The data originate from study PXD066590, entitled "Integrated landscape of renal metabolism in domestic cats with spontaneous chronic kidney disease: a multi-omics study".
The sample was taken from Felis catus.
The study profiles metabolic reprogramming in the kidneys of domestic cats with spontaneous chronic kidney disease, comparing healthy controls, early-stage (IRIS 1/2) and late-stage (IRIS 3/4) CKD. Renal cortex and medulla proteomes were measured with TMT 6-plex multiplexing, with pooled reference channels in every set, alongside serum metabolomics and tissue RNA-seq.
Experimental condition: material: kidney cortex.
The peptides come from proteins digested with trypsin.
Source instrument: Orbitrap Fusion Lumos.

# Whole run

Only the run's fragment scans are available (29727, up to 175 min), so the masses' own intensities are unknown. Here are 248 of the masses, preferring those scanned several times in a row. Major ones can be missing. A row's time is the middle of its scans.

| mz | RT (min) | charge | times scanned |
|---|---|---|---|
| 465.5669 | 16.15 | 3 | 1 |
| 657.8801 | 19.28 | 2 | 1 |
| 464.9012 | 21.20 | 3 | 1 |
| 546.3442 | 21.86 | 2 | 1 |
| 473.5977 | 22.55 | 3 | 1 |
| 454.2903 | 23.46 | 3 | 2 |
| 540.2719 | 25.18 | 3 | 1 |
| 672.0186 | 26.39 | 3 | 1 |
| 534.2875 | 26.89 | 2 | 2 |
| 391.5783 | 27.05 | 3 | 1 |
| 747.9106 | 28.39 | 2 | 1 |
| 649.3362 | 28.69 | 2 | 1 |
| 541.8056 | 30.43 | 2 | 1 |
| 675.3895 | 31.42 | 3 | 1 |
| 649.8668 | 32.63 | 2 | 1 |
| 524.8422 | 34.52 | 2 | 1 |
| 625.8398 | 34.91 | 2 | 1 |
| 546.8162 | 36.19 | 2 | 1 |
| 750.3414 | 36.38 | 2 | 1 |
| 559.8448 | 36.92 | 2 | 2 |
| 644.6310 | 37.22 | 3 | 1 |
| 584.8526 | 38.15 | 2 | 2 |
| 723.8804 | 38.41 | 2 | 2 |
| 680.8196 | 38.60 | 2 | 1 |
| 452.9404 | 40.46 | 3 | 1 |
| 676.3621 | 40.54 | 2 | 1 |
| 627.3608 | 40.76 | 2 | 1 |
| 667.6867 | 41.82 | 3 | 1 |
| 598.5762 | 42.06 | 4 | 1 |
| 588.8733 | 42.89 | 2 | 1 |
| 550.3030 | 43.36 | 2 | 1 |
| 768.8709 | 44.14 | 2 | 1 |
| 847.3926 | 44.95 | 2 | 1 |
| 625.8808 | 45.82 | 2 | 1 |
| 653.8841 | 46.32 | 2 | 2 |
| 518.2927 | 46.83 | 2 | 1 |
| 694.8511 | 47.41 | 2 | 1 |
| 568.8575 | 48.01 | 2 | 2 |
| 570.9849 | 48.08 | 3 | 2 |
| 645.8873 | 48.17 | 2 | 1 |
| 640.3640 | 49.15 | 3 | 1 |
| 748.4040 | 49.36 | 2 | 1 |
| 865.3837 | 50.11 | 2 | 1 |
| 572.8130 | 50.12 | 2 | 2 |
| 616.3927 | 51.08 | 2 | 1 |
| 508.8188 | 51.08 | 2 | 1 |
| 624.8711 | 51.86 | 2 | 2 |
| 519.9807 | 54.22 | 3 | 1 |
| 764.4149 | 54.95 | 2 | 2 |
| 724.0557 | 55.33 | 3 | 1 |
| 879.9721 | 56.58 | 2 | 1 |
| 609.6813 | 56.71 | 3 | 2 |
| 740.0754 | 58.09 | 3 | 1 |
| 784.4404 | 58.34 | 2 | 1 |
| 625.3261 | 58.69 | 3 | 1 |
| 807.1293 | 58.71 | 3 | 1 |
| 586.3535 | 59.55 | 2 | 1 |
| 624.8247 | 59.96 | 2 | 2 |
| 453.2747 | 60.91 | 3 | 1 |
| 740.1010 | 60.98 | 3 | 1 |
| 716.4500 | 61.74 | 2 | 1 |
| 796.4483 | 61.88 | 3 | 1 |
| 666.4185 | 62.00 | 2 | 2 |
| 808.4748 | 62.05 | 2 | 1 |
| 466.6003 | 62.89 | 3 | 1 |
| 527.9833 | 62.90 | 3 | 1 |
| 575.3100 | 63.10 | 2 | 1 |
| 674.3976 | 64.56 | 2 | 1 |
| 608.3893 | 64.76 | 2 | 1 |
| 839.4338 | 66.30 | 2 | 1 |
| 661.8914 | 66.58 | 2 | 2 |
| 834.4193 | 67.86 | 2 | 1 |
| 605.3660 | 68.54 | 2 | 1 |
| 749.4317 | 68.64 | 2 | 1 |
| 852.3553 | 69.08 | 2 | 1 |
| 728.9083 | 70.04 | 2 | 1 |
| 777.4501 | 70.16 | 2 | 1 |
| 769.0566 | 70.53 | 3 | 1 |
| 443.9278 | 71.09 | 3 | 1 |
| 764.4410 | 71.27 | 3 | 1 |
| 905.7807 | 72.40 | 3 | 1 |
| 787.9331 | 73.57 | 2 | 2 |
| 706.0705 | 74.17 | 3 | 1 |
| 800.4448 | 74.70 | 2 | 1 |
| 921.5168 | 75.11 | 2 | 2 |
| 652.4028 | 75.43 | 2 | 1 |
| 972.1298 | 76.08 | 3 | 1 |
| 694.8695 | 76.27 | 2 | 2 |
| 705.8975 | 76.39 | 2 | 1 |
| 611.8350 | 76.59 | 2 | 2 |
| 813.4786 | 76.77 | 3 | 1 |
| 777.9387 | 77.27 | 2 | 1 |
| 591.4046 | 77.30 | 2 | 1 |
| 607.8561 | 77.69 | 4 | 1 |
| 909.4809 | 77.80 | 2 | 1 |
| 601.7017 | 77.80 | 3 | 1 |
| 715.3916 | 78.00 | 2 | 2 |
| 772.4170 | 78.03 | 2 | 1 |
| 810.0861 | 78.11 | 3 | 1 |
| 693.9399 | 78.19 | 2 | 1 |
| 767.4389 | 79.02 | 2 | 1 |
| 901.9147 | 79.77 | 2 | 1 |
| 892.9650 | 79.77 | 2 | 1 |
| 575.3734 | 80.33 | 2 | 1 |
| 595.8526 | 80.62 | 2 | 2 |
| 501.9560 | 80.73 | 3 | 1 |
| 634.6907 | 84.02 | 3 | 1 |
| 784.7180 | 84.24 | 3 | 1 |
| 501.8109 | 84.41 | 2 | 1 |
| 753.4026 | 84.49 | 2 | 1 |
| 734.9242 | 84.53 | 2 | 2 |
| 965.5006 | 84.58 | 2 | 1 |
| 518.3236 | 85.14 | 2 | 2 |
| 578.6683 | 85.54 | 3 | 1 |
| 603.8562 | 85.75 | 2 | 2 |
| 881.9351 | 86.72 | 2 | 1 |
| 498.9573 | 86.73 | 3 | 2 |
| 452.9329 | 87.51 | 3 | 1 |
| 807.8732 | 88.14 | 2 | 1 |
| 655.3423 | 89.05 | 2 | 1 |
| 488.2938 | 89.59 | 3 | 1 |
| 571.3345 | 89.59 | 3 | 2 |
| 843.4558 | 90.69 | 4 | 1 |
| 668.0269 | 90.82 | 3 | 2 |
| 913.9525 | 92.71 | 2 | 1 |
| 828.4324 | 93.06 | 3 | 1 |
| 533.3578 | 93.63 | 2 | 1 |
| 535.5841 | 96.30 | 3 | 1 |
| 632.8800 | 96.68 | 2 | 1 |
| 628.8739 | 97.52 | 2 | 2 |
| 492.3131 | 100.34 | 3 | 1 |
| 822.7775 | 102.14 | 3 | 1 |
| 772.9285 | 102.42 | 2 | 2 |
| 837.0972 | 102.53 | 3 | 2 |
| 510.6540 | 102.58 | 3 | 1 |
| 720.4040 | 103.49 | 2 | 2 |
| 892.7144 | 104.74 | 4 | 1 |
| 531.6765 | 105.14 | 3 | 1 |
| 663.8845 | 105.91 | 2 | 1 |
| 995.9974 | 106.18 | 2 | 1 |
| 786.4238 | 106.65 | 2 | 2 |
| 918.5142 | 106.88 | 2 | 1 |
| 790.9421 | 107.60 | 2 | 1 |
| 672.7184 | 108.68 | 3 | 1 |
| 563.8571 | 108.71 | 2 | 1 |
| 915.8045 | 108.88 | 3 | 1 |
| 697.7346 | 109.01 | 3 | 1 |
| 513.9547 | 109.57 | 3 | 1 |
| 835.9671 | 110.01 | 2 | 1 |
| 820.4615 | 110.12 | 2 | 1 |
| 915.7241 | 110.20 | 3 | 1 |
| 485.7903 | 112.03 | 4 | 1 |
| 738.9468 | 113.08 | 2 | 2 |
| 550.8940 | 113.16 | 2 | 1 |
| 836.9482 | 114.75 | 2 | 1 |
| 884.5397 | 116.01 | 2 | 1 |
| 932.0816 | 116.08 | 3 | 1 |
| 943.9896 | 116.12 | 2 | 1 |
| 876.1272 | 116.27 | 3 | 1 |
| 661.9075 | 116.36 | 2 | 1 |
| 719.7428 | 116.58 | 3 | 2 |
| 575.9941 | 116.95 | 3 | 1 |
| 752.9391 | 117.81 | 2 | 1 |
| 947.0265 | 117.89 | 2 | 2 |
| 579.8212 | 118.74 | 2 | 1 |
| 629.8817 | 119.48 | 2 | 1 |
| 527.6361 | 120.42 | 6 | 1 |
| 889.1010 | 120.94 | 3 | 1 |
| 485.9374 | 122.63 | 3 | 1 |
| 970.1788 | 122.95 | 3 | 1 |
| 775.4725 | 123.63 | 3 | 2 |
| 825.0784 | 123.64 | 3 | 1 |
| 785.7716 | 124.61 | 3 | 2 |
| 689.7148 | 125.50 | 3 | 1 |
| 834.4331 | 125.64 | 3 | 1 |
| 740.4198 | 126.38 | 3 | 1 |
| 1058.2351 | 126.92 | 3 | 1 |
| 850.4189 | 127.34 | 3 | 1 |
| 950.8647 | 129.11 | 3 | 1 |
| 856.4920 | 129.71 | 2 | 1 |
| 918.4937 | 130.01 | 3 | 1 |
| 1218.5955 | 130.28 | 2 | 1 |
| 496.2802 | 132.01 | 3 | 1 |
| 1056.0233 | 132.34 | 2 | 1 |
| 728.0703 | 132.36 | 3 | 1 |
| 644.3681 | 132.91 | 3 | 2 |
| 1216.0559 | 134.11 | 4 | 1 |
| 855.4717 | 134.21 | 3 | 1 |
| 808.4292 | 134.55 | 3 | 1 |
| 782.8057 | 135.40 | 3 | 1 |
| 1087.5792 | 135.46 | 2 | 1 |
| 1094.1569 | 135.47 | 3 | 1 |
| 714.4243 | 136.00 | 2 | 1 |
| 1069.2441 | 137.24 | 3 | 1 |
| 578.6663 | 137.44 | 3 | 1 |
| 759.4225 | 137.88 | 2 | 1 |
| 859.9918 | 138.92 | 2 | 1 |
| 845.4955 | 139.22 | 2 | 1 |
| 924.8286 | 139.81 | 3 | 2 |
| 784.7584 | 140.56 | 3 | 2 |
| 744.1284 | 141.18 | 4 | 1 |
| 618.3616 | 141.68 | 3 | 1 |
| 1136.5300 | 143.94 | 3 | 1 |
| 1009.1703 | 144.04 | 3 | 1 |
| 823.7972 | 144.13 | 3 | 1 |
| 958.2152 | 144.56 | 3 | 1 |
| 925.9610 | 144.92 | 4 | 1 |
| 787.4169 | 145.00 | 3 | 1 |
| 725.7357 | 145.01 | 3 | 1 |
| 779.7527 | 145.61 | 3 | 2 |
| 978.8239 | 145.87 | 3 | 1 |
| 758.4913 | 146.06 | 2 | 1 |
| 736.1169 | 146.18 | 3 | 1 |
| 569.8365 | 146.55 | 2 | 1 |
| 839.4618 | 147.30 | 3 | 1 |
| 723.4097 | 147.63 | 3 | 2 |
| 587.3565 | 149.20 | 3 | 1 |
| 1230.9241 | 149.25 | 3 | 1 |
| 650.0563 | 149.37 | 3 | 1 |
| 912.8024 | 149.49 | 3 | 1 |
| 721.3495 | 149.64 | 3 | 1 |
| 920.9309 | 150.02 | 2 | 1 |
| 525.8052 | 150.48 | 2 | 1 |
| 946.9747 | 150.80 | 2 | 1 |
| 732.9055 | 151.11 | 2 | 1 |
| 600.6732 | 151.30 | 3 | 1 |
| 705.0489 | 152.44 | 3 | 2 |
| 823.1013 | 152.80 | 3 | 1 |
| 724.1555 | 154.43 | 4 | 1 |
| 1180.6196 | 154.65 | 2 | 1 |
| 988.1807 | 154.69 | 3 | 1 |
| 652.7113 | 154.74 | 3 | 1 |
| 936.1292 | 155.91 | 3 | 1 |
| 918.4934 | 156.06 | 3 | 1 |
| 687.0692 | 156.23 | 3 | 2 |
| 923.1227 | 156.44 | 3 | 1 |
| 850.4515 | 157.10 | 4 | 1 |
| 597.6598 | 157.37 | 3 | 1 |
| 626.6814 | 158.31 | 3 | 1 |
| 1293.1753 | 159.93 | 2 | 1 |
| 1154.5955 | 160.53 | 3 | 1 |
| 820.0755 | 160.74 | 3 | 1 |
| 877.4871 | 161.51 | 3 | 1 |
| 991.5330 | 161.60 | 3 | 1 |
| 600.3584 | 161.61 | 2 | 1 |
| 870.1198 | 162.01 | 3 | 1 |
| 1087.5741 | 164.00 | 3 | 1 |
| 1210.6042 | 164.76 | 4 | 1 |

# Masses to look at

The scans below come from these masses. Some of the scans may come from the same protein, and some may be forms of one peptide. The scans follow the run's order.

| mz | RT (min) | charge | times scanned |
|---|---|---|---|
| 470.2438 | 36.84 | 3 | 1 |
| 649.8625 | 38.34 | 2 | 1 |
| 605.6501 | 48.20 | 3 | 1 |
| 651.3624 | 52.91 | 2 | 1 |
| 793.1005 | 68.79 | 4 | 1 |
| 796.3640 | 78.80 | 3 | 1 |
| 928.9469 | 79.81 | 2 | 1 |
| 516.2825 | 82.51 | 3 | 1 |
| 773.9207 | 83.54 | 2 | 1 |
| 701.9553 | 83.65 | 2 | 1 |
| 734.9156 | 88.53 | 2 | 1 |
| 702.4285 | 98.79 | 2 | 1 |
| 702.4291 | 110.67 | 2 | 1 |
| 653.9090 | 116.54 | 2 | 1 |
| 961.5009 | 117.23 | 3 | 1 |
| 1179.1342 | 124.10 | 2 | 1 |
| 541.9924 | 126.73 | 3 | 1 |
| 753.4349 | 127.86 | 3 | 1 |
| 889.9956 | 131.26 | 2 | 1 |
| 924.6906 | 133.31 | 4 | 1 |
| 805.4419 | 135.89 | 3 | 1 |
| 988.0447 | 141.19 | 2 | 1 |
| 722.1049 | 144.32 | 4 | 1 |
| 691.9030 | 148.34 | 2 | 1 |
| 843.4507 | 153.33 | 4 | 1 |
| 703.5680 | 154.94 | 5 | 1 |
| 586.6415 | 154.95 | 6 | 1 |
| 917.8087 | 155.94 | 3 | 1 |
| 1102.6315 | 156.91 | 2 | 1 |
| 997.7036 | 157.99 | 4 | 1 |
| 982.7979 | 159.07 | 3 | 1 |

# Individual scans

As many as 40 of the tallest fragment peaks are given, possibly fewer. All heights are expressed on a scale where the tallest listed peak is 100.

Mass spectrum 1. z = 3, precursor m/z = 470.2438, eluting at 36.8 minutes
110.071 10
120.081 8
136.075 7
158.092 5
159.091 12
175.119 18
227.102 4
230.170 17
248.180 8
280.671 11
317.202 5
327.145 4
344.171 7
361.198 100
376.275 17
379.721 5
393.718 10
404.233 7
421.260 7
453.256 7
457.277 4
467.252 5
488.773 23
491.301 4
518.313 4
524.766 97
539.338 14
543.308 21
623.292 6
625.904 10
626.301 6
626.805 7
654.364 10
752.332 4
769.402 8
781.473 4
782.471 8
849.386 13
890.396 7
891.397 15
Peak annotations:
120.081,immonium F
158.092,y1-17
159.091,immonium W
175.119,y1
227.102,int PE
230.170,whole tag
280.671,b3^2
317.202,b1
344.171,y2-17
361.198,y2
393.718,b5^2
404.233,b2
467.252,b6^2
524.766,b7^2
543.308,b3-17
623.292,y4
752.332,y5
769.402,b5-17
849.386,y6
Best candidate: [+229.1629]-SSRPEFDWR - very high, 99%

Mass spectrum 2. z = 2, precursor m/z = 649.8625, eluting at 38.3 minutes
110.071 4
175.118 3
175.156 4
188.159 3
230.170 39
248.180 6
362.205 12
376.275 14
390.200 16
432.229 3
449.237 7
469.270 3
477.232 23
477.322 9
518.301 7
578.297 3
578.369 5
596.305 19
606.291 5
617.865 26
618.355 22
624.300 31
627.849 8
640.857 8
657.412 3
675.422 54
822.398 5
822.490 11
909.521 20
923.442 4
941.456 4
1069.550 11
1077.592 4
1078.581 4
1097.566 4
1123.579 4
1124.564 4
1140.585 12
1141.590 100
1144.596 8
Peak annotations:
230.170,whole tag
362.205,a1
376.275,y1
390.200,b1
449.237,a2
477.232,b2
477.322,y2
578.369,y3
596.305,a3
606.291,b3-18
624.300,b3
640.857,precursor-18^2
657.412,y4-18
675.422,y4
822.398,b5
822.490,y5
909.521,y6
923.442,b6
Best candidate: [+229.1629]-C[+57.0215]SFPTTK[+229.1629] - very high, 99%

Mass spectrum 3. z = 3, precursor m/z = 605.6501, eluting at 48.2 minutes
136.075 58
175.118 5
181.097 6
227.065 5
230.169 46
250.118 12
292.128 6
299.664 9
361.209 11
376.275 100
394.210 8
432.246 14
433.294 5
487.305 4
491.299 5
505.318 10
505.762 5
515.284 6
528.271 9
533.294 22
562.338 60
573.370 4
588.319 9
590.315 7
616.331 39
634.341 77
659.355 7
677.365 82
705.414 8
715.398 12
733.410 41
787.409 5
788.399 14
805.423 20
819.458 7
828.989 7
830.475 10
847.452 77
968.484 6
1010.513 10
Peak annotations:
136.075,immonium Y
230.169,whole tag
292.128,int YQ
361.209,b1
376.275,y1
394.210,y5-18^2
432.246,b2
487.305,y2-18
505.318,y2
515.284,b3-18
533.294,b3
562.338,y3
616.331,b4-18
634.341,b4
659.355,y4-18
677.365,y4
705.414,a5
715.398,b5-18
733.410,b5
787.409,y5-18
788.399,y5-17
805.423,y5
819.458,a6
847.452,b6
968.484,y6
1010.513,b7
Best candidate: [+229.1629]-MATTVNYQDGEK[+229.1629] - very high, 99%

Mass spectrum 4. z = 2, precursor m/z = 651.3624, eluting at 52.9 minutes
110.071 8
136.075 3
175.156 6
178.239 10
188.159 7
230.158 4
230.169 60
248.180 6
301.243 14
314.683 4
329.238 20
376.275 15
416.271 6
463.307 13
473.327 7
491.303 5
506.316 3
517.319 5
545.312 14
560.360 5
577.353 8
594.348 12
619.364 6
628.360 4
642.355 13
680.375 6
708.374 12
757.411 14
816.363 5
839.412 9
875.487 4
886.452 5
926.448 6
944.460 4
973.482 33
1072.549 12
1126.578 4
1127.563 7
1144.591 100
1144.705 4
Peak annotations:
136.075,immonium Y
230.169,whole tag
301.243,a1
329.238,b1
376.275,y1
416.271,b2
463.307,y2
517.319,a3
545.312,b3
594.348,y3
642.355,precursor-18^2
680.375,a4
708.374,b4
757.411,y4
839.412,b5
886.452,y5
926.448,b6
973.482,y6
Best candidate: [+229.1629]-VSEYMSK[+229.1629] - very high, 99%

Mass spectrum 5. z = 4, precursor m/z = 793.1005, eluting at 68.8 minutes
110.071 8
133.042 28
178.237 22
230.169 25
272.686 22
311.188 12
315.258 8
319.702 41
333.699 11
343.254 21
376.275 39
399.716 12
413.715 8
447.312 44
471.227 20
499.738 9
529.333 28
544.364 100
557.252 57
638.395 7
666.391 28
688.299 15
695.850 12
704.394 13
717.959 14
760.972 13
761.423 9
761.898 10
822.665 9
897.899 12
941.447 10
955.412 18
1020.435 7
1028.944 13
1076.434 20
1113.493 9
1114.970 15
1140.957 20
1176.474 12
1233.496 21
Peak annotations:
110.071,immonium H
133.042,immonium C(cam)
230.169,whole tag
272.686,y3^2
315.258,a1
333.699,b3^2
343.254,b1
376.275,y1
413.715,b4^2
447.312,y2
471.227,b5^2
499.738,b6^2
529.333,b2
544.364,y3
557.252,b7^2
638.395,a3
666.391,b3
688.299,b9^2
695.850,y10^2
704.394,y4
717.959,b15^3
760.972,b16^3
822.665,b18^3
897.899,y13^2
941.447,b5
955.412,y14^2
1020.435,y15-17^2
1028.944,y15^2
1076.434,b15^2
1113.493,b7
1114.970,y17^2
1140.957,b16^2
1176.474,b17^2
1233.496,b18^2
Best candidate: [+229.1629]-LWHC[+57.0215]DGDFDC[+57.0215]EDRTDEANC[+57.0215]PAK[+229.1629] - very high, 99%

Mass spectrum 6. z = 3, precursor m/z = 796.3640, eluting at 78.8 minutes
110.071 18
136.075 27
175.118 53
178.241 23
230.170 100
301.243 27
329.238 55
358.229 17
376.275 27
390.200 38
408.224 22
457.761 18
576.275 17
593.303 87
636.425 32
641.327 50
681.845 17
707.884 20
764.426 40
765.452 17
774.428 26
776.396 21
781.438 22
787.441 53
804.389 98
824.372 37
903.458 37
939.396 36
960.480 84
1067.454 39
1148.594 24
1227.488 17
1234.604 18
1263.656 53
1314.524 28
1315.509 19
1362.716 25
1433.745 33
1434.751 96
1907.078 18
Peak annotations:
136.075,immonium Y
175.118,y1
230.170,whole tag
390.200,b1
576.275,y5-17
593.303,y5
641.327,b4
776.396,a5
804.389,b5
824.372,y7
903.458,b6
939.396,y8
960.480,b7
1067.454,y9
1227.488,y10
1314.524,y11
Best candidate: [+229.1629]-C[+57.0215]PPGYVGLSC[+57.0215]QDC[+57.0215]APGYTR - very high, 99%

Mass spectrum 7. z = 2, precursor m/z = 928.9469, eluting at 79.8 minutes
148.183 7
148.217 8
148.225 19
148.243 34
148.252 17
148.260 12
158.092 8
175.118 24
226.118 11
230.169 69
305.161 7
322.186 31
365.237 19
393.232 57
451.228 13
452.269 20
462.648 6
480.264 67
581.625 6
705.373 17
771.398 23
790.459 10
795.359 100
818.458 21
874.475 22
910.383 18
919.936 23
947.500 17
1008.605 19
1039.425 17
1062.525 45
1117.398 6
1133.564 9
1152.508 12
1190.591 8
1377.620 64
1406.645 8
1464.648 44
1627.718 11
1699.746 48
Peak annotations:
158.092,y1-17
175.118,y1
226.118,int PQ
230.169,whole tag
305.161,y2-17
322.186,y2
365.237,a1
393.232,b1
451.228,y3
452.269,a2
480.264,b2
705.373,b4
790.459,a5
795.359,y7
818.458,b5
910.383,y8
919.936,precursor-18^2
947.500,b6
1039.425,y9
1062.525,b7
1133.564,b8
1152.508,y10
1190.591,b9
1377.620,y12
1406.645,b11
1464.648,y13
Best candidate: [+229.1629]-YSPQLEDAGSEEFR - very high, 99%

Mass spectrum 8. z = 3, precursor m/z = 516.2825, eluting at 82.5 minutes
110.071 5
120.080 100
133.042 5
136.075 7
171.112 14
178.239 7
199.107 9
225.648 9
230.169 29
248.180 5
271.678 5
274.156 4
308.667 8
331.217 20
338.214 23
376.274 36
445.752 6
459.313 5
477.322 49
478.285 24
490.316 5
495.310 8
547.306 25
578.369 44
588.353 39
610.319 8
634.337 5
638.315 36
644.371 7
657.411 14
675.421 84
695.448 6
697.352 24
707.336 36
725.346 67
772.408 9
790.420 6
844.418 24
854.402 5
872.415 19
Relative to scan 2, this peptide measures about 248.12 Da heavier. The peaks in common include scan 2's y1, y2, y3 and y4. Shifted by that mass: scan 2's b1 to 638.315 (b3 here), b2 to 725.346 (b4 here), b3 to 872.415 (b5 here).
Peak annotations:
120.080,immonium F
133.042,immonium C(cam)
171.112,int PT-28
199.107,int PT
230.169,whole tag
331.217,b1
338.214,y4^2
376.274,y1
459.313,y2-18
477.322,y2
478.285,b2
578.369,y3
610.319,a3
638.315,b3
657.411,y4-18
675.421,y4
697.352,a4
707.336,b4-18
725.346,b4
844.418,a5
854.402,b5-18
872.415,b5
Best candidate: [+229.1629]-TFC[+57.0215]SFPTTK[+229.1629] - very high, 99%

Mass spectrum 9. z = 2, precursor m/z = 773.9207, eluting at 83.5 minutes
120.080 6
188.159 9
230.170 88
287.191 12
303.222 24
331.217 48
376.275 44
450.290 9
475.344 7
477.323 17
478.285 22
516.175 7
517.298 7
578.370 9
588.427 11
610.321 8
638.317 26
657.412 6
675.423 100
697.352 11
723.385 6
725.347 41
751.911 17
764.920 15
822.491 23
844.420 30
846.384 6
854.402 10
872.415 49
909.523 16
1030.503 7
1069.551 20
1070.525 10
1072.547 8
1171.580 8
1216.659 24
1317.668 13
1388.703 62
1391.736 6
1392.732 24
Same neutral mass as scan 8, in a different charge state. The peaks in common include that scan's b2, b3, b4, b5, y1, y2, y3 and y4.
Peak annotations:
120.080,immonium F
230.170,whole tag
303.222,a1
331.217,b1
376.275,y1
450.290,a2
477.323,y2
478.285,b2
578.370,y3
610.321,a3
638.317,b3
657.412,y4-18
675.423,y4
697.352,a4
725.347,b4
764.920,precursor-18^2
822.491,y5
844.420,a5
854.402,b5-18
872.415,b5
909.523,y6
1069.551,y7
1070.525,b7
Best candidate: [+229.1629]-TFC[+57.0215]SFPTTK[+229.1629] - very high, 99%

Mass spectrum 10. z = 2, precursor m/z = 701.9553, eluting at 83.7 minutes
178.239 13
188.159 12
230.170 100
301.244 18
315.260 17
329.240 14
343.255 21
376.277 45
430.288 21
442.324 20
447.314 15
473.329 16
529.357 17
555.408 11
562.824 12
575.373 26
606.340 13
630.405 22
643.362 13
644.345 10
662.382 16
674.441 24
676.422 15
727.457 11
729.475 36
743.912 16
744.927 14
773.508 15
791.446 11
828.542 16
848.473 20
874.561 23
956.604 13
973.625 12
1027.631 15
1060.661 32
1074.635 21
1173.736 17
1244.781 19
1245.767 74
Peak annotations:
230.170,whole tag
315.260,a1
343.255,b1
376.277,y1
430.288,b2
447.314,y2
529.357,b3
575.373,y3
630.405,b4
674.441,y4
729.475,b5
773.508,y5
828.542,b6
874.561,y6
956.604,b7
973.625,y7
1027.631,b8
1060.661,y8
Best candidate: [+229.1629]-LSVTVVQAK[+229.1629] - very high, 99%

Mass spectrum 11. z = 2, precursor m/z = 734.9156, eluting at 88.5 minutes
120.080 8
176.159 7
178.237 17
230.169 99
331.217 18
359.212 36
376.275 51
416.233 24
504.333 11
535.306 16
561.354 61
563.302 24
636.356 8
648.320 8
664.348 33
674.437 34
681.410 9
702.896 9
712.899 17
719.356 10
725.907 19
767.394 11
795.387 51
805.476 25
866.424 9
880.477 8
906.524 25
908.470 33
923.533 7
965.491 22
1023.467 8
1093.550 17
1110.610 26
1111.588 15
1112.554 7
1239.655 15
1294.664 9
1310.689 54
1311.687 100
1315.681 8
Peak annotations:
120.080,immonium F
230.169,whole tag
331.217,a1
359.212,b1
376.275,y1
416.233,b2
504.333,y2
535.306,a3
561.354,y3
563.302,b3
636.356,a4
664.348,b4
674.437,y4
725.907,precursor-18^2
767.394,a5
795.387,b5
805.476,y5
880.477,a6
906.524,y6
908.470,b6
965.491,b7
1093.550,b8
1110.610,y8
Best candidate: [+229.1629]-EGFTMIGQK[+229.1629] - very high, 99%

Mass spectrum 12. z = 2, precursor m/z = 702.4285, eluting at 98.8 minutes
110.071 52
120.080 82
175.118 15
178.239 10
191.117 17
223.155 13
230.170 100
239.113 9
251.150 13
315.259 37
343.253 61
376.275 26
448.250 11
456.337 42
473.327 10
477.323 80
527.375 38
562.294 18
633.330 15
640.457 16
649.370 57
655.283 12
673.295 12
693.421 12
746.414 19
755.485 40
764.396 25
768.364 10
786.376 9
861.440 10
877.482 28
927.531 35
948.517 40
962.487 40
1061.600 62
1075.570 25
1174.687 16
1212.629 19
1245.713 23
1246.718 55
Peak annotations:
230.170,whole tag
315.259,a1
343.253,b1
376.275,y1
456.337,b2
477.323,y2
527.375,b3
640.457,b4
649.370,y4
693.421,precursor-18^2
755.485,b5
764.396,y5
877.482,y6
927.531,b7
948.517,y7
1061.600,y8
Best candidate: [+229.1629]-IIALDGDTK[+229.1629] - very high, 99%

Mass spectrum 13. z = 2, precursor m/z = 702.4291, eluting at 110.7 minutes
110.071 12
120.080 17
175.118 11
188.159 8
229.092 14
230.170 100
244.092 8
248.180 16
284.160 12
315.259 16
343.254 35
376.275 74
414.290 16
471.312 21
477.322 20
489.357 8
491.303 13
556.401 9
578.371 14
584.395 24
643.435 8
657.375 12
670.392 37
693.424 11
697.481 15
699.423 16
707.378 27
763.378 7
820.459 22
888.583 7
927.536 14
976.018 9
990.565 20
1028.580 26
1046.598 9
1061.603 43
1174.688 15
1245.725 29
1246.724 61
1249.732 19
Peak annotations:
230.170,whole tag
315.259,a1
343.254,b1
376.275,y1
471.312,b3
477.322,y2
556.401,a4
584.395,b4
693.424,precursor-18^2
699.423,b5
820.459,y5
927.536,b7
1028.580,b8
1061.603,y8
Best candidate: [+229.1629]-LGALDIDTK[+229.1629] - moderate, 80%; [+229.1629]-LAGLDIDTK[+229.1629] - very low, 15%

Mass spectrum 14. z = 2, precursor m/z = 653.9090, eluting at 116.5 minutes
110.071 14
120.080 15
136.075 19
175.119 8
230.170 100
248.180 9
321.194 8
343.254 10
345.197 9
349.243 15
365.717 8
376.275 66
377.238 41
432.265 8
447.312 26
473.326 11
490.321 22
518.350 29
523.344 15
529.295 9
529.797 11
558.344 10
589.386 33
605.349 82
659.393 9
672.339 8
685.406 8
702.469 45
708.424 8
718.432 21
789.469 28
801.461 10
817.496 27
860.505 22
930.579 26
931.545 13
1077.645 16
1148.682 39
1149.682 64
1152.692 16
Peak annotations:
120.080,immonium F
230.170,whole tag
349.243,a1
376.275,y1
377.238,b1
447.312,y2
490.321,b2
518.350,y3
589.386,y4
605.349,b3
702.469,y5
718.432,b4
789.469,b5
817.496,y6
860.505,b6
930.579,y7
931.545,b7
Best candidate: [+229.1629]-FIDIAAAK[+229.1629] - very high, 99%

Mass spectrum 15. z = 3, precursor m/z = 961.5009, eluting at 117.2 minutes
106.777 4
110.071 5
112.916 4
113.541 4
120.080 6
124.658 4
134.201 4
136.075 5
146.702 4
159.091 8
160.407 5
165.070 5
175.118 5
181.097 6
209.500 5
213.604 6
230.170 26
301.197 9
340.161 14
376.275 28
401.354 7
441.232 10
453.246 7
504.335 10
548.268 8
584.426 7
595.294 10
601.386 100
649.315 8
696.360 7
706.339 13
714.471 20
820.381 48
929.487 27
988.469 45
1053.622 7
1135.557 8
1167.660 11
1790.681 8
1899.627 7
Peak annotations:
159.091,immonium W
230.170,whole tag
301.197,y3^2
340.161,int GNPA
376.275,y1
441.232,int PTLE
453.246,int PGGQL
504.335,y2
548.268,b3
601.386,y3
649.315,b4
706.339,b5
714.471,y4
820.381,b6
988.469,b8
1053.622,y8
1167.660,y10
Best candidate: [+229.1629]-C[+57.0215]SATGNPAPTLEWTGGPGGQLPQK[+229.1629] - high, 90%

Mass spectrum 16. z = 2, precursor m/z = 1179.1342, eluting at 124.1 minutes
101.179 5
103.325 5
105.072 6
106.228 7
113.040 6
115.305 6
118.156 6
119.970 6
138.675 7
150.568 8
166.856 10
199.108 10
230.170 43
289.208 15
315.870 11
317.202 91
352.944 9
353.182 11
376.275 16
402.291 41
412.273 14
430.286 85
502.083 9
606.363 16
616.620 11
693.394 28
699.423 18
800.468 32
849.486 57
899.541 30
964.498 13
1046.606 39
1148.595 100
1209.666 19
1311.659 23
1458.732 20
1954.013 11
Peak annotations:
199.108,int PT
230.170,whole tag
289.208,a1
317.202,b1
376.275,y1
402.291,a2
412.273,b2-18
430.286,b2
606.363,y3
693.394,y4
699.423,b5
800.468,b6
849.486,y6
899.541,b7
1046.606,b8
1148.595,y9
1209.666,b9
1311.659,y10
1458.732,y11
Best candidate: [+229.1629]-SIPTATVFYPSDGVSTEK[+229.1629] - very high, 99%

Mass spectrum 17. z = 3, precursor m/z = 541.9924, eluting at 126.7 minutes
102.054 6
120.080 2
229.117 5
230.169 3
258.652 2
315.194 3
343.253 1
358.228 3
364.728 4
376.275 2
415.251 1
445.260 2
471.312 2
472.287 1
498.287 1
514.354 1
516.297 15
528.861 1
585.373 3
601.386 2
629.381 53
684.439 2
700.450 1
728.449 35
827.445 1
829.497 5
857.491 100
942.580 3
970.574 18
Peak annotations:
230.169,whole tag
343.253,b1
471.312,b2
472.287,y4
585.373,y5
684.439,y6
827.445,b6
Best candidate: [+229.1629]-LQPDGSLVISPLR - high, 90%

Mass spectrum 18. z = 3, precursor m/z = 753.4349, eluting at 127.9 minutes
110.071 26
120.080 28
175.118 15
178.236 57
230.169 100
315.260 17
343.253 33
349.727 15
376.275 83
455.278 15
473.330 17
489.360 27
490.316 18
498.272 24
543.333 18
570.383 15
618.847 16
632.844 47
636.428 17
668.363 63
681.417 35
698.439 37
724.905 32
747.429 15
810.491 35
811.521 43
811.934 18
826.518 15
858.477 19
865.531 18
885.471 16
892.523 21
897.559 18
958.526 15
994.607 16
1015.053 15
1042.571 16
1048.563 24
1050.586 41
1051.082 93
Peak annotations:
120.080,immonium F
230.169,whole tag
315.260,a1
343.253,b1
349.727,b4^2
376.275,y1
455.278,b6^2
489.360,y2
632.844,b9^2
636.428,y3
668.363,b10^2
681.417,b4-17
724.905,b11^2
747.429,precursor-18^3
810.491,y5
811.934,b13^2
885.471,b14^2
892.523,b6-17
958.526,y15^2
994.607,y7
Best candidate: [+229.1629]-IQARPNPEEALSSFLK[+229.1629] - very high, 99%

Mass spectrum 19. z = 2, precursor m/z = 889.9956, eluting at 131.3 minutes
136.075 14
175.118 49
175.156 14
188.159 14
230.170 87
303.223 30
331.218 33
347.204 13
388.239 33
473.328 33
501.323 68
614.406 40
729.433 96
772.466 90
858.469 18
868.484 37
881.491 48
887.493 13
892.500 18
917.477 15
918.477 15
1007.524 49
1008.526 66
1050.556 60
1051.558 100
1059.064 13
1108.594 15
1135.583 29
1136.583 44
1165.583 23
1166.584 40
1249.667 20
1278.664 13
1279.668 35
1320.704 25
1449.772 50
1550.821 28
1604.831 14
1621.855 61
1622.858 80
Peak annotations:
136.075,immonium Y
175.118,y1
230.170,whole tag
303.223,a1
331.218,b1
347.204,y3
388.239,b2
473.328,a3
501.323,b3
614.406,b4
729.433,b5
772.466,y7
887.493,y8
892.500,b6
1007.524,b7
1050.556,y9
1135.583,b8
1165.583,y10
1278.664,y11
Best candidate: [+229.1629]-TGLIDYDQLALTAR - very high, 99%

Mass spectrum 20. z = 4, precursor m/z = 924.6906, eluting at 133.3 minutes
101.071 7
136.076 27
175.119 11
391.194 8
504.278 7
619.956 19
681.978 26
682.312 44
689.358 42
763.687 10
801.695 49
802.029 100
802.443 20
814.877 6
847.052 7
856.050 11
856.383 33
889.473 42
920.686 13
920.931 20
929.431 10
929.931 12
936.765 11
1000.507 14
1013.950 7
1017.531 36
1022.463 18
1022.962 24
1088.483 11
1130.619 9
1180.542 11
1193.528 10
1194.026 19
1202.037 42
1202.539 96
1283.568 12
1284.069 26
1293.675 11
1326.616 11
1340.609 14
Peak annotations:
101.071,immonium Q
136.076,immonium Y
175.119,y1
391.194,y3
504.278,y4
619.956,b14^3
681.978,b16^3
682.312,b16^3 13C
689.358,y6
801.695,b19^3
802.029,b19^3 13C
802.443,y7
814.877,b12-17^2
856.050,b20^3
889.473,y8
929.431,b14^2
929.931,b14^2 13C
1000.507,y9-17
1013.950,b16-17^2
1017.531,y9
1022.463,b16^2
1022.962,b16^2 13C
1130.619,y10
1193.528,b19-17^2
1194.026,b19-17^2 13C
1202.037,b19^2
1202.539,b19^2 13C
1283.568,b20^2
1284.069,b20^2 13C
1293.675,y11
Best candidate: [+229.1629]-TRPGC[+57.0215]EQEAAC[+57.0215]RPDADMLDYLQSLGQISER - high, 90%

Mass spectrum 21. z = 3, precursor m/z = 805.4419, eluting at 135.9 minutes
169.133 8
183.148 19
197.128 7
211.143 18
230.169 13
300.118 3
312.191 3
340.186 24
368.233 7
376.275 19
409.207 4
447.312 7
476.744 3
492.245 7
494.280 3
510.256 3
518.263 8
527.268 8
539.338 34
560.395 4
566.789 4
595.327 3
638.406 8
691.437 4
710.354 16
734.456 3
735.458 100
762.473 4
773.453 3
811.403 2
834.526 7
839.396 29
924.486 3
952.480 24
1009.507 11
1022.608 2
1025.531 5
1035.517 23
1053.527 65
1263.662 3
Peak annotations:
169.133,int VP-28
183.148,int PI-28
197.128,int VP
211.143,int PI
230.169,whole tag
312.191,int LTP
340.186,int PIE
368.233,y4^2
376.275,y1
494.280,b2
539.338,y2
595.327,b3
638.406,y3
710.354,b4
735.458,y4
811.403,a5
834.526,y5
839.396,b5
924.486,a6
952.480,b6
1022.608,y7
1025.531,a7
1035.517,b7-18
1053.527,b7
1263.662,b9
Best candidate: [+229.1629]-TYTDELTPIESTVPVYK[+229.1629] - very high, 99%

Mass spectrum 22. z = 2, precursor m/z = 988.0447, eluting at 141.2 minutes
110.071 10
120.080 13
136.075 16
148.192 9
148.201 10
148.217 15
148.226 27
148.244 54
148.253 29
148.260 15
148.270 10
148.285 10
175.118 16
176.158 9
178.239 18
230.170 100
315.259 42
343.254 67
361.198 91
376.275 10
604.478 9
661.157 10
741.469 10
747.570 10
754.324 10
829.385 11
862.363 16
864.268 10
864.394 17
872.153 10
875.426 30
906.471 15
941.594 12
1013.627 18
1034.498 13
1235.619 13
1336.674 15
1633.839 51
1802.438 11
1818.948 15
Peak annotations:
136.075,immonium Y
175.118,y1
230.170,whole tag
315.259,a1
343.254,b1
361.198,y2
741.469,b5
864.394,y7
1034.498,y9
Best candidate: [+229.1629]-LPTVTTVAVPAGYDWR - high, 90%

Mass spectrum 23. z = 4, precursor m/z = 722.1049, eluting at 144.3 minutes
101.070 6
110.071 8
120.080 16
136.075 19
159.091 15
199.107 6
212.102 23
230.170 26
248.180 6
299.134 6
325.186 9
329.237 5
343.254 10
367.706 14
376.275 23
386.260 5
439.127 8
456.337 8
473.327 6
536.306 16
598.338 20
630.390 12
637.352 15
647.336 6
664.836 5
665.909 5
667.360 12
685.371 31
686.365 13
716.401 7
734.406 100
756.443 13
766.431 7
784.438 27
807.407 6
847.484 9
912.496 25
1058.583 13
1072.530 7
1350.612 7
Peak annotations:
101.070,immonium Q
120.080,immonium F
136.075,immonium Y
159.091,immonium W
199.107,int PT
212.102,int PN
230.170,whole tag
299.134,int SPN
325.186,int PNL
329.237,b1
367.706,y4^2
376.275,y1
386.260,b2
439.127,int C[+57.0215]YD
536.306,y2
598.338,b4
637.352,y3
667.360,b5-18
685.371,b5
716.401,y4-18
734.406,y4
756.443,a6
766.431,b6-18
784.438,b6
847.484,y5
912.496,b7
1058.583,y7
1072.530,b8
1350.612,b10
Best candidate: [+229.1629]-VGPDSVQC[+57.0215]YDFGWSPNLPTC[+57.0215]K[+229.1629] - very high, 99%

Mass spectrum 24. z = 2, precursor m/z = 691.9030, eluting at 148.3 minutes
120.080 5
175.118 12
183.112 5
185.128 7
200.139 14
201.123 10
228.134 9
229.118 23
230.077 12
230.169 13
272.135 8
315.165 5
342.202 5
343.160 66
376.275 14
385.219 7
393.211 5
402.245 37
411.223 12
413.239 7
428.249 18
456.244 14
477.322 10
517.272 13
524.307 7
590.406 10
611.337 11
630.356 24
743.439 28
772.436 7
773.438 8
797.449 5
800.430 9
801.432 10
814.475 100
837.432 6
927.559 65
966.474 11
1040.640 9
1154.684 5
Peak annotations:
175.118,y1
185.128,int IA
200.139,int NL-28
201.123,a2
228.134,int NL
229.118,b2
230.077,int DN
272.135,y2-17
315.165,a3
342.202,int ILD
343.160,b3
385.219,y3-17
402.245,y3
413.239,int AILD
428.249,a4
456.244,b4
517.272,y4
630.356,y5
743.439,y6
797.449,y7-17
814.475,y7
927.559,y8
1040.640,y9
1154.684,y10
Best candidate: LDNLIAILDINR - very high, 99%

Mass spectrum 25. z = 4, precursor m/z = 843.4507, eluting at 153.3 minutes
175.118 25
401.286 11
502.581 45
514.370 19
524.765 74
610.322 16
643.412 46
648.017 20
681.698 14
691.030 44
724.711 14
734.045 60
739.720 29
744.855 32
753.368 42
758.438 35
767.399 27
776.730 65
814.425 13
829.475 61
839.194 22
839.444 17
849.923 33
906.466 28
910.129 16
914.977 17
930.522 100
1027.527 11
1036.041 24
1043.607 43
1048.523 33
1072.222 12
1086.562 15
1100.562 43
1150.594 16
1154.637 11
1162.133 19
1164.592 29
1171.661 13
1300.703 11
Peak annotations:
175.118,y1
401.286,y3
502.581,b10^3
514.370,y4
524.765,b7^2
610.322,b13^3
643.412,y5
648.017,b14^3
691.030,b15^3
734.045,b16^3
744.855,b10-17^2
753.368,b10^2
758.438,y6
776.730,b17^3
814.425,b18^3
829.475,y7
839.194,precursor-17^4
839.444,precursor-17^4 13C
849.923,b12-17^2
906.466,b13-17^2
910.129,b21^3
914.977,b13^2
930.522,y8
1027.527,b15-17^2
1036.041,b15^2
1043.607,y9
1048.523,b7
1100.562,b16^2
1154.637,y10-17
1162.133,y19^2
1164.592,b17^2
1171.661,y10
1300.703,y11
Best candidate: [+229.1629]-SSRPEFDWRDPLLLEEQLTADEILIR - very high, 99%

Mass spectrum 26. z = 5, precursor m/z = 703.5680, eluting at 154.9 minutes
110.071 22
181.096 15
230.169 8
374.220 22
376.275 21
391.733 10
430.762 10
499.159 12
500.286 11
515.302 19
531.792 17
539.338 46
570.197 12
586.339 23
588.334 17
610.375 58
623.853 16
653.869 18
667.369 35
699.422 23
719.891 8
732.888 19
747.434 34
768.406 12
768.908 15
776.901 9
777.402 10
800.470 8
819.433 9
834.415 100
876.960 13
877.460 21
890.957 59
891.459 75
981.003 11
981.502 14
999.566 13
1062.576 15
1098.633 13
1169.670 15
Peak annotations:
110.071,immonium H
230.169,whole tag
374.220,y4^2
376.275,y1
430.762,y5^2
499.159,int HMDD
515.302,b3
531.792,y7^2
539.338,y2
586.339,b4
588.334,y8^2
610.375,y3
623.853,y9^2
653.869,b11^2
667.369,y10^2
699.422,b5
732.888,y11^2
747.434,y4
768.406,y12^2
768.908,y12^2 13C
776.901,b13^2
777.402,b13^2 13C
800.470,b6
834.415,b14^2
890.957,b15^2
891.459,b15^2 13C
981.003,b17-18^2
981.502,b17-18^2 13C
999.566,b8
1062.576,y7
1098.633,b9
1169.670,b10
Best candidate: [+229.1629]-VADALTQAVAHMDDLPTAMSALSDLHAYK[+229.1629] - very high, 99%

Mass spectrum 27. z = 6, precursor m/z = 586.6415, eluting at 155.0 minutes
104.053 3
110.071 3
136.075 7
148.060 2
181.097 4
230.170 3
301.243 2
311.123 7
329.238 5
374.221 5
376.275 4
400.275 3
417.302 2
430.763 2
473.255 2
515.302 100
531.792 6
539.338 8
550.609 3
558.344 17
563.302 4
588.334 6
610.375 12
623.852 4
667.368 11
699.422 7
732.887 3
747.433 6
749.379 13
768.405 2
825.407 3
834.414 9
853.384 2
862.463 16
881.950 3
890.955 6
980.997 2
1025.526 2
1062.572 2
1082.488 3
Peak annotations:
104.053,immonium M
110.071,immonium H
136.075,immonium Y
230.170,whole tag
301.243,a1
329.238,b1
374.221,y4^2
376.275,y1
400.275,b2
430.763,y5^2
515.302,b3
531.792,y7^2
539.338,y2
588.334,y8^2
610.375,y3
623.852,y9^2
667.368,y10^2
699.422,b5
732.887,y11^2
747.433,y4
768.405,y12^2
825.407,b14-18^2
834.414,b14^2
881.950,b15-18^2
890.955,b15^2
980.997,b17-18^2
1025.526,b18^2
1062.572,y7
Best candidate: [+229.1629]-VADALTQAVAHMDDLPTAMSALSDLHAYK[+229.1629] picked at isotope +1 - very high, 99%

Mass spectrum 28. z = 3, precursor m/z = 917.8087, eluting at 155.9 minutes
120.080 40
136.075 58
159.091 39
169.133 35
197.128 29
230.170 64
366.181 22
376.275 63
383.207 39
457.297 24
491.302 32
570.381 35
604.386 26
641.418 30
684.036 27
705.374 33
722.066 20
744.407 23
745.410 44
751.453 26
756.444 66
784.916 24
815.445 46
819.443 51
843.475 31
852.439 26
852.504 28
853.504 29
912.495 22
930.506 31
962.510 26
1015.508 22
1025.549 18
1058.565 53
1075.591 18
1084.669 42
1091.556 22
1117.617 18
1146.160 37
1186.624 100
Peak annotations:
120.080,immonium F
136.075,immonium Y
230.170,whole tag
376.275,y1
491.302,y2
604.386,y3
744.407,b5
751.453,y4
815.445,b6
852.504,y5
853.504,y5 13C
962.510,b7
1091.556,b8
Best candidate: [+229.1629]-SQALDAFESSDYTAAITFLDK[+229.1629] - high, 90%

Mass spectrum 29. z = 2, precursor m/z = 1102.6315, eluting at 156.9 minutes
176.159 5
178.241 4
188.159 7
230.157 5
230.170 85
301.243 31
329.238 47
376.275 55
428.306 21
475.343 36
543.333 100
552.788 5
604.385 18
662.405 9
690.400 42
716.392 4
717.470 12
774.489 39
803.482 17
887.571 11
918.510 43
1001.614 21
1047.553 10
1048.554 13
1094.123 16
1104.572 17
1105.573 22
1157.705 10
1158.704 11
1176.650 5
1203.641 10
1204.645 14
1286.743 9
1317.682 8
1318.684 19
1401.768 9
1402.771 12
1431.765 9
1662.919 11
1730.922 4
Peak annotations:
230.170,whole tag
301.243,a1
329.238,b1
376.275,y1
428.306,b2
475.343,y2
543.333,b3
604.385,y3
662.405,a4
690.400,b4
717.470,y4
774.489,y5
803.482,b5
887.571,y6
918.510,b6
1001.614,y7
1047.553,b7
1048.554,b7 13C
1094.123,precursor-17^2
1104.572,b8
1105.573,b8 13C
1157.705,y9
1158.704,y9 13C
1203.641,b9
1204.645,b9 13C
1286.743,y10
1317.682,b10
1401.768,y11
1402.771,y11 13C
Best candidate: [+229.1629]-VVDFIDEGVNIGLEVK[+229.1629] - very high, 99%

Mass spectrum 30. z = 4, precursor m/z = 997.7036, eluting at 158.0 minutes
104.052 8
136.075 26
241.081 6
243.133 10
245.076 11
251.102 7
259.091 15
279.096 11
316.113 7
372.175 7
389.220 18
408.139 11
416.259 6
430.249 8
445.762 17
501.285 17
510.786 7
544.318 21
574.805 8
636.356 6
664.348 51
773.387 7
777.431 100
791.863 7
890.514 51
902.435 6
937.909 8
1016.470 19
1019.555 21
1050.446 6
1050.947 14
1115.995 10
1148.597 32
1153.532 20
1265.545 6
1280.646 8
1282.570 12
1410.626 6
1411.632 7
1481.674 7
Peak annotations:
104.052,immonium M
136.075,immonium Y
241.081,int EE-18
243.133,int IE
245.076,int DE
251.102,int YD-28
259.091,int EE
279.096,int YD
316.113,int DEA
372.175,int IEE
408.139,int YDE
416.259,y3
430.249,b2
501.285,b3
544.318,y4
636.356,a4
664.348,b4
773.387,y6
777.431,b5
791.863,y13^2
890.514,b6
902.435,y7
937.909,y15^2
1016.470,y8
1019.555,b7
1050.446,y17-18^2
1050.947,y17-17^2
1115.995,y18^2
1148.597,b8
1153.532,y9
1265.545,y10-17
1282.570,y10
1410.626,y11
1411.632,y11 13C
1481.674,y12
Best candidate: [+229.1629]-AEAYLIEEMYDEAIQDYETAQEHNENDQQIR - very high, 99%

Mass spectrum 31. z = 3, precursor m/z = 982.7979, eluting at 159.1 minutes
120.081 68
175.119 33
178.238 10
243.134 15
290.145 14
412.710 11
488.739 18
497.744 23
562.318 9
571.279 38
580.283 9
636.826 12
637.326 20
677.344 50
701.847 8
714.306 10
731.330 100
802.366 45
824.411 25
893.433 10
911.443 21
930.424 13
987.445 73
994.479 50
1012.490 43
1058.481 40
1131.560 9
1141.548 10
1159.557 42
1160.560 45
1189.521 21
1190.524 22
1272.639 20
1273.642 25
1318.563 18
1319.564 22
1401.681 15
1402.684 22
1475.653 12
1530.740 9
Peak annotations:
120.081,immonium F
175.119,y1
243.134,int LE
290.145,y2
562.318,b3
677.344,b4
714.306,y6-17
731.330,y6
802.366,y7
824.411,b5
893.433,b6-18
911.443,b6
930.424,y8
987.445,y9
994.479,b7-18
1012.490,b7
1058.481,y10
1131.560,a8
1141.548,b8-18
1159.557,b8
1160.560,b8 13C
1189.521,y11
1190.524,y11 13C
1272.639,b9
1273.642,b9 13C
1318.563,y12
1319.564,y12 13C
1401.681,b10
1402.684,b10 13C
Best candidate: [+229.1629]-FGQDFSTFLEAGVEMAGQAPSQEDR - very high, 99%

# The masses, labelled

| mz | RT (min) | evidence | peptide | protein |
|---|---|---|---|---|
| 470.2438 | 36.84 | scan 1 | [+229.1629]-SSRPEFDWR | GCDH |
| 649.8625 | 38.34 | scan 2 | [+229.1629]-C[+57.0215]SFPTTK[+229.1629] | HBA (or a close relative) |
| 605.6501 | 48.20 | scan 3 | [+229.1629]-MATTVNYQDGEK[+229.1629] | CFH |
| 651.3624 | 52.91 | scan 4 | [+229.1629]-VSEYMSK[+229.1629] | ADH5 |
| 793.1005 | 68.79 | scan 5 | [+229.1629]-LWHC[+57.0215]DGDFDC[+57.0215]EDRTDEANC[+57.0215]PAK[+229.1629] | HSPG2 |
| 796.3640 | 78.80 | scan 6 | [+229.1629]-C[+57.0215]PPGYVGLSC[+57.0215]QDC[+57.0215]APGYTR | HSPG2 |
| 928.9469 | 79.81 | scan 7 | [+229.1629]-YSPQLEDAGSEEFR | HSPG2 |
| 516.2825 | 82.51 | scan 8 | [+229.1629]-TFC[+57.0215]SFPTTK[+229.1629] | HBA (or a close relative) |
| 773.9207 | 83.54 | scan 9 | [+229.1629]-TFC[+57.0215]SFPTTK[+229.1629] | HBA (or a close relative) |
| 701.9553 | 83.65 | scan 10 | [+229.1629]-LSVTVVQAK[+229.1629] | TOLLIP |
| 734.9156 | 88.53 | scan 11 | [+229.1629]-EGFTMIGQK[+229.1629] | CFH |
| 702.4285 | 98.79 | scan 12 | [+229.1629]-IIALDGDTK[+229.1629] | TKT |
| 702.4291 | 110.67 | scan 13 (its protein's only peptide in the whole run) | [+229.1629]-LGALDIDTK[+229.1629] (uncertain) | WDR43, if the peptide is right (rests on one peptide) |
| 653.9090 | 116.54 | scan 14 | [+229.1629]-FIDIAAAK[+229.1629] | DNAJC3 |
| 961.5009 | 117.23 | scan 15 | [+229.1629]-C[+57.0215]SATGNPAPTLEWTGGPGGQLPQK[+229.1629] | HSPG2 |
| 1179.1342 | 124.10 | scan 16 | [+229.1629]-SIPTATVFYPSDGVSTEK[+229.1629] | TKT |
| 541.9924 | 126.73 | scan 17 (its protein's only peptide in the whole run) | [+229.1629]-LQPDGSLVISPLR | PAPLN (rests on one peptide) |
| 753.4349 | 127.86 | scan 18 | [+229.1629]-IQARPNPEEALSSFLK[+229.1629] | BDH2 |
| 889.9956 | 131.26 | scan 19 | [+229.1629]-TGLIDYDQLALTAR | SHMT2 |
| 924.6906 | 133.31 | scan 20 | [+229.1629]-TRPGC[+57.0215]EQEAAC[+57.0215]RPDADMLDYLQSLGQISER | FAM151A |
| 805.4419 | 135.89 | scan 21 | [+229.1629]-TYTDELTPIESTVPVYK[+229.1629] | NDUFS3 |
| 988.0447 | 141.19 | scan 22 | [+229.1629]-LPTVTTVAVPAGYDWR | AGXT |
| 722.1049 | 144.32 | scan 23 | [+229.1629]-VGPDSVQC[+57.0215]YDFGWSPNLPTC[+57.0215]K[+229.1629] | CFH |
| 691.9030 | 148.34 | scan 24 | LDNLIAILDINR | TKT |
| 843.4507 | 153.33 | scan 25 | [+229.1629]-SSRPEFDWRDPLLLEEQLTADEILIR | GCDH |
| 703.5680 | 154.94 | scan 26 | [+229.1629]-VADALTQAVAHMDDLPTAMSALSDLHAYK[+229.1629] | HBA (or a close relative) |
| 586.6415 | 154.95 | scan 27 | [+229.1629]-VADALTQAVAHMDDLPTAMSALSDLHAYK[+229.1629] picked at isotope +1 | HBA (or a close relative) |
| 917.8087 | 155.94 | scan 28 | [+229.1629]-SQALDAFESSDYTAAITFLDK[+229.1629] | DNAJC3 |
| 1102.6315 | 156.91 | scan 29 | [+229.1629]-VVDFIDEGVNIGLEVK[+229.1629] | SHMT2 |
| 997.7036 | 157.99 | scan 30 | [+229.1629]-AEAYLIEEMYDEAIQDYETAQEHNENDQQIR | DNAJC3 |
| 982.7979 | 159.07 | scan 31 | [+229.1629]-FGQDFSTFLEAGVEMAGQAPSQEDR | TLN1 |

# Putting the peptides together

- Scans 1 and 25: 2 peptides of Glutaryl-CoA dehydrogenase, mitochondrial (GCDH, A0ABI8ART4). These scans cover residues 43-68 of its 438 residues.
- Scans 2, 8, 9, 26 and 27: 3 peptides of Hemoglobin subunit alpha (HBA, P07405). These scans cover residues 32-40 and 62-90 of its 141 residues.
- Scans 3, 11 and 23: 3 peptides of Sushi domain-containing protein (CFH, A0ABI7ZF47). These scans cover residues 603-623, 721-729 and 822-833 of its 1181 residues.
- Scans 5, 6, 7 and 15: 4 peptides of Heparan sulfate proteoglycan 2 (HSPG2, A0ABI8AJX6). These scans cover residues 96-109, 358-379, 1549-1567 and 1904-1927 of its 4418 residues.
- Scans 12, 16 and 24: 3 peptides of Transketolase (TKT, A0ABI7YVR3). These scans cover residues 238-249, 398-406 and 502-519 of its 686 residues.
- Scans 14, 28 and 30: 3 peptides of DnaJ homolog subfamily C member 3 (DNAJC3, A0ABI7Y6E4). These scans cover residues 159-179, 347-377 and 439-446 of its 504 residues.
- Scans 19 and 29: 2 peptides of Serine hydroxymethyltransferase (SHMT2, A0ABI7YGU1). These scans cover residues 529-542 and 772-787 of its 832 residues.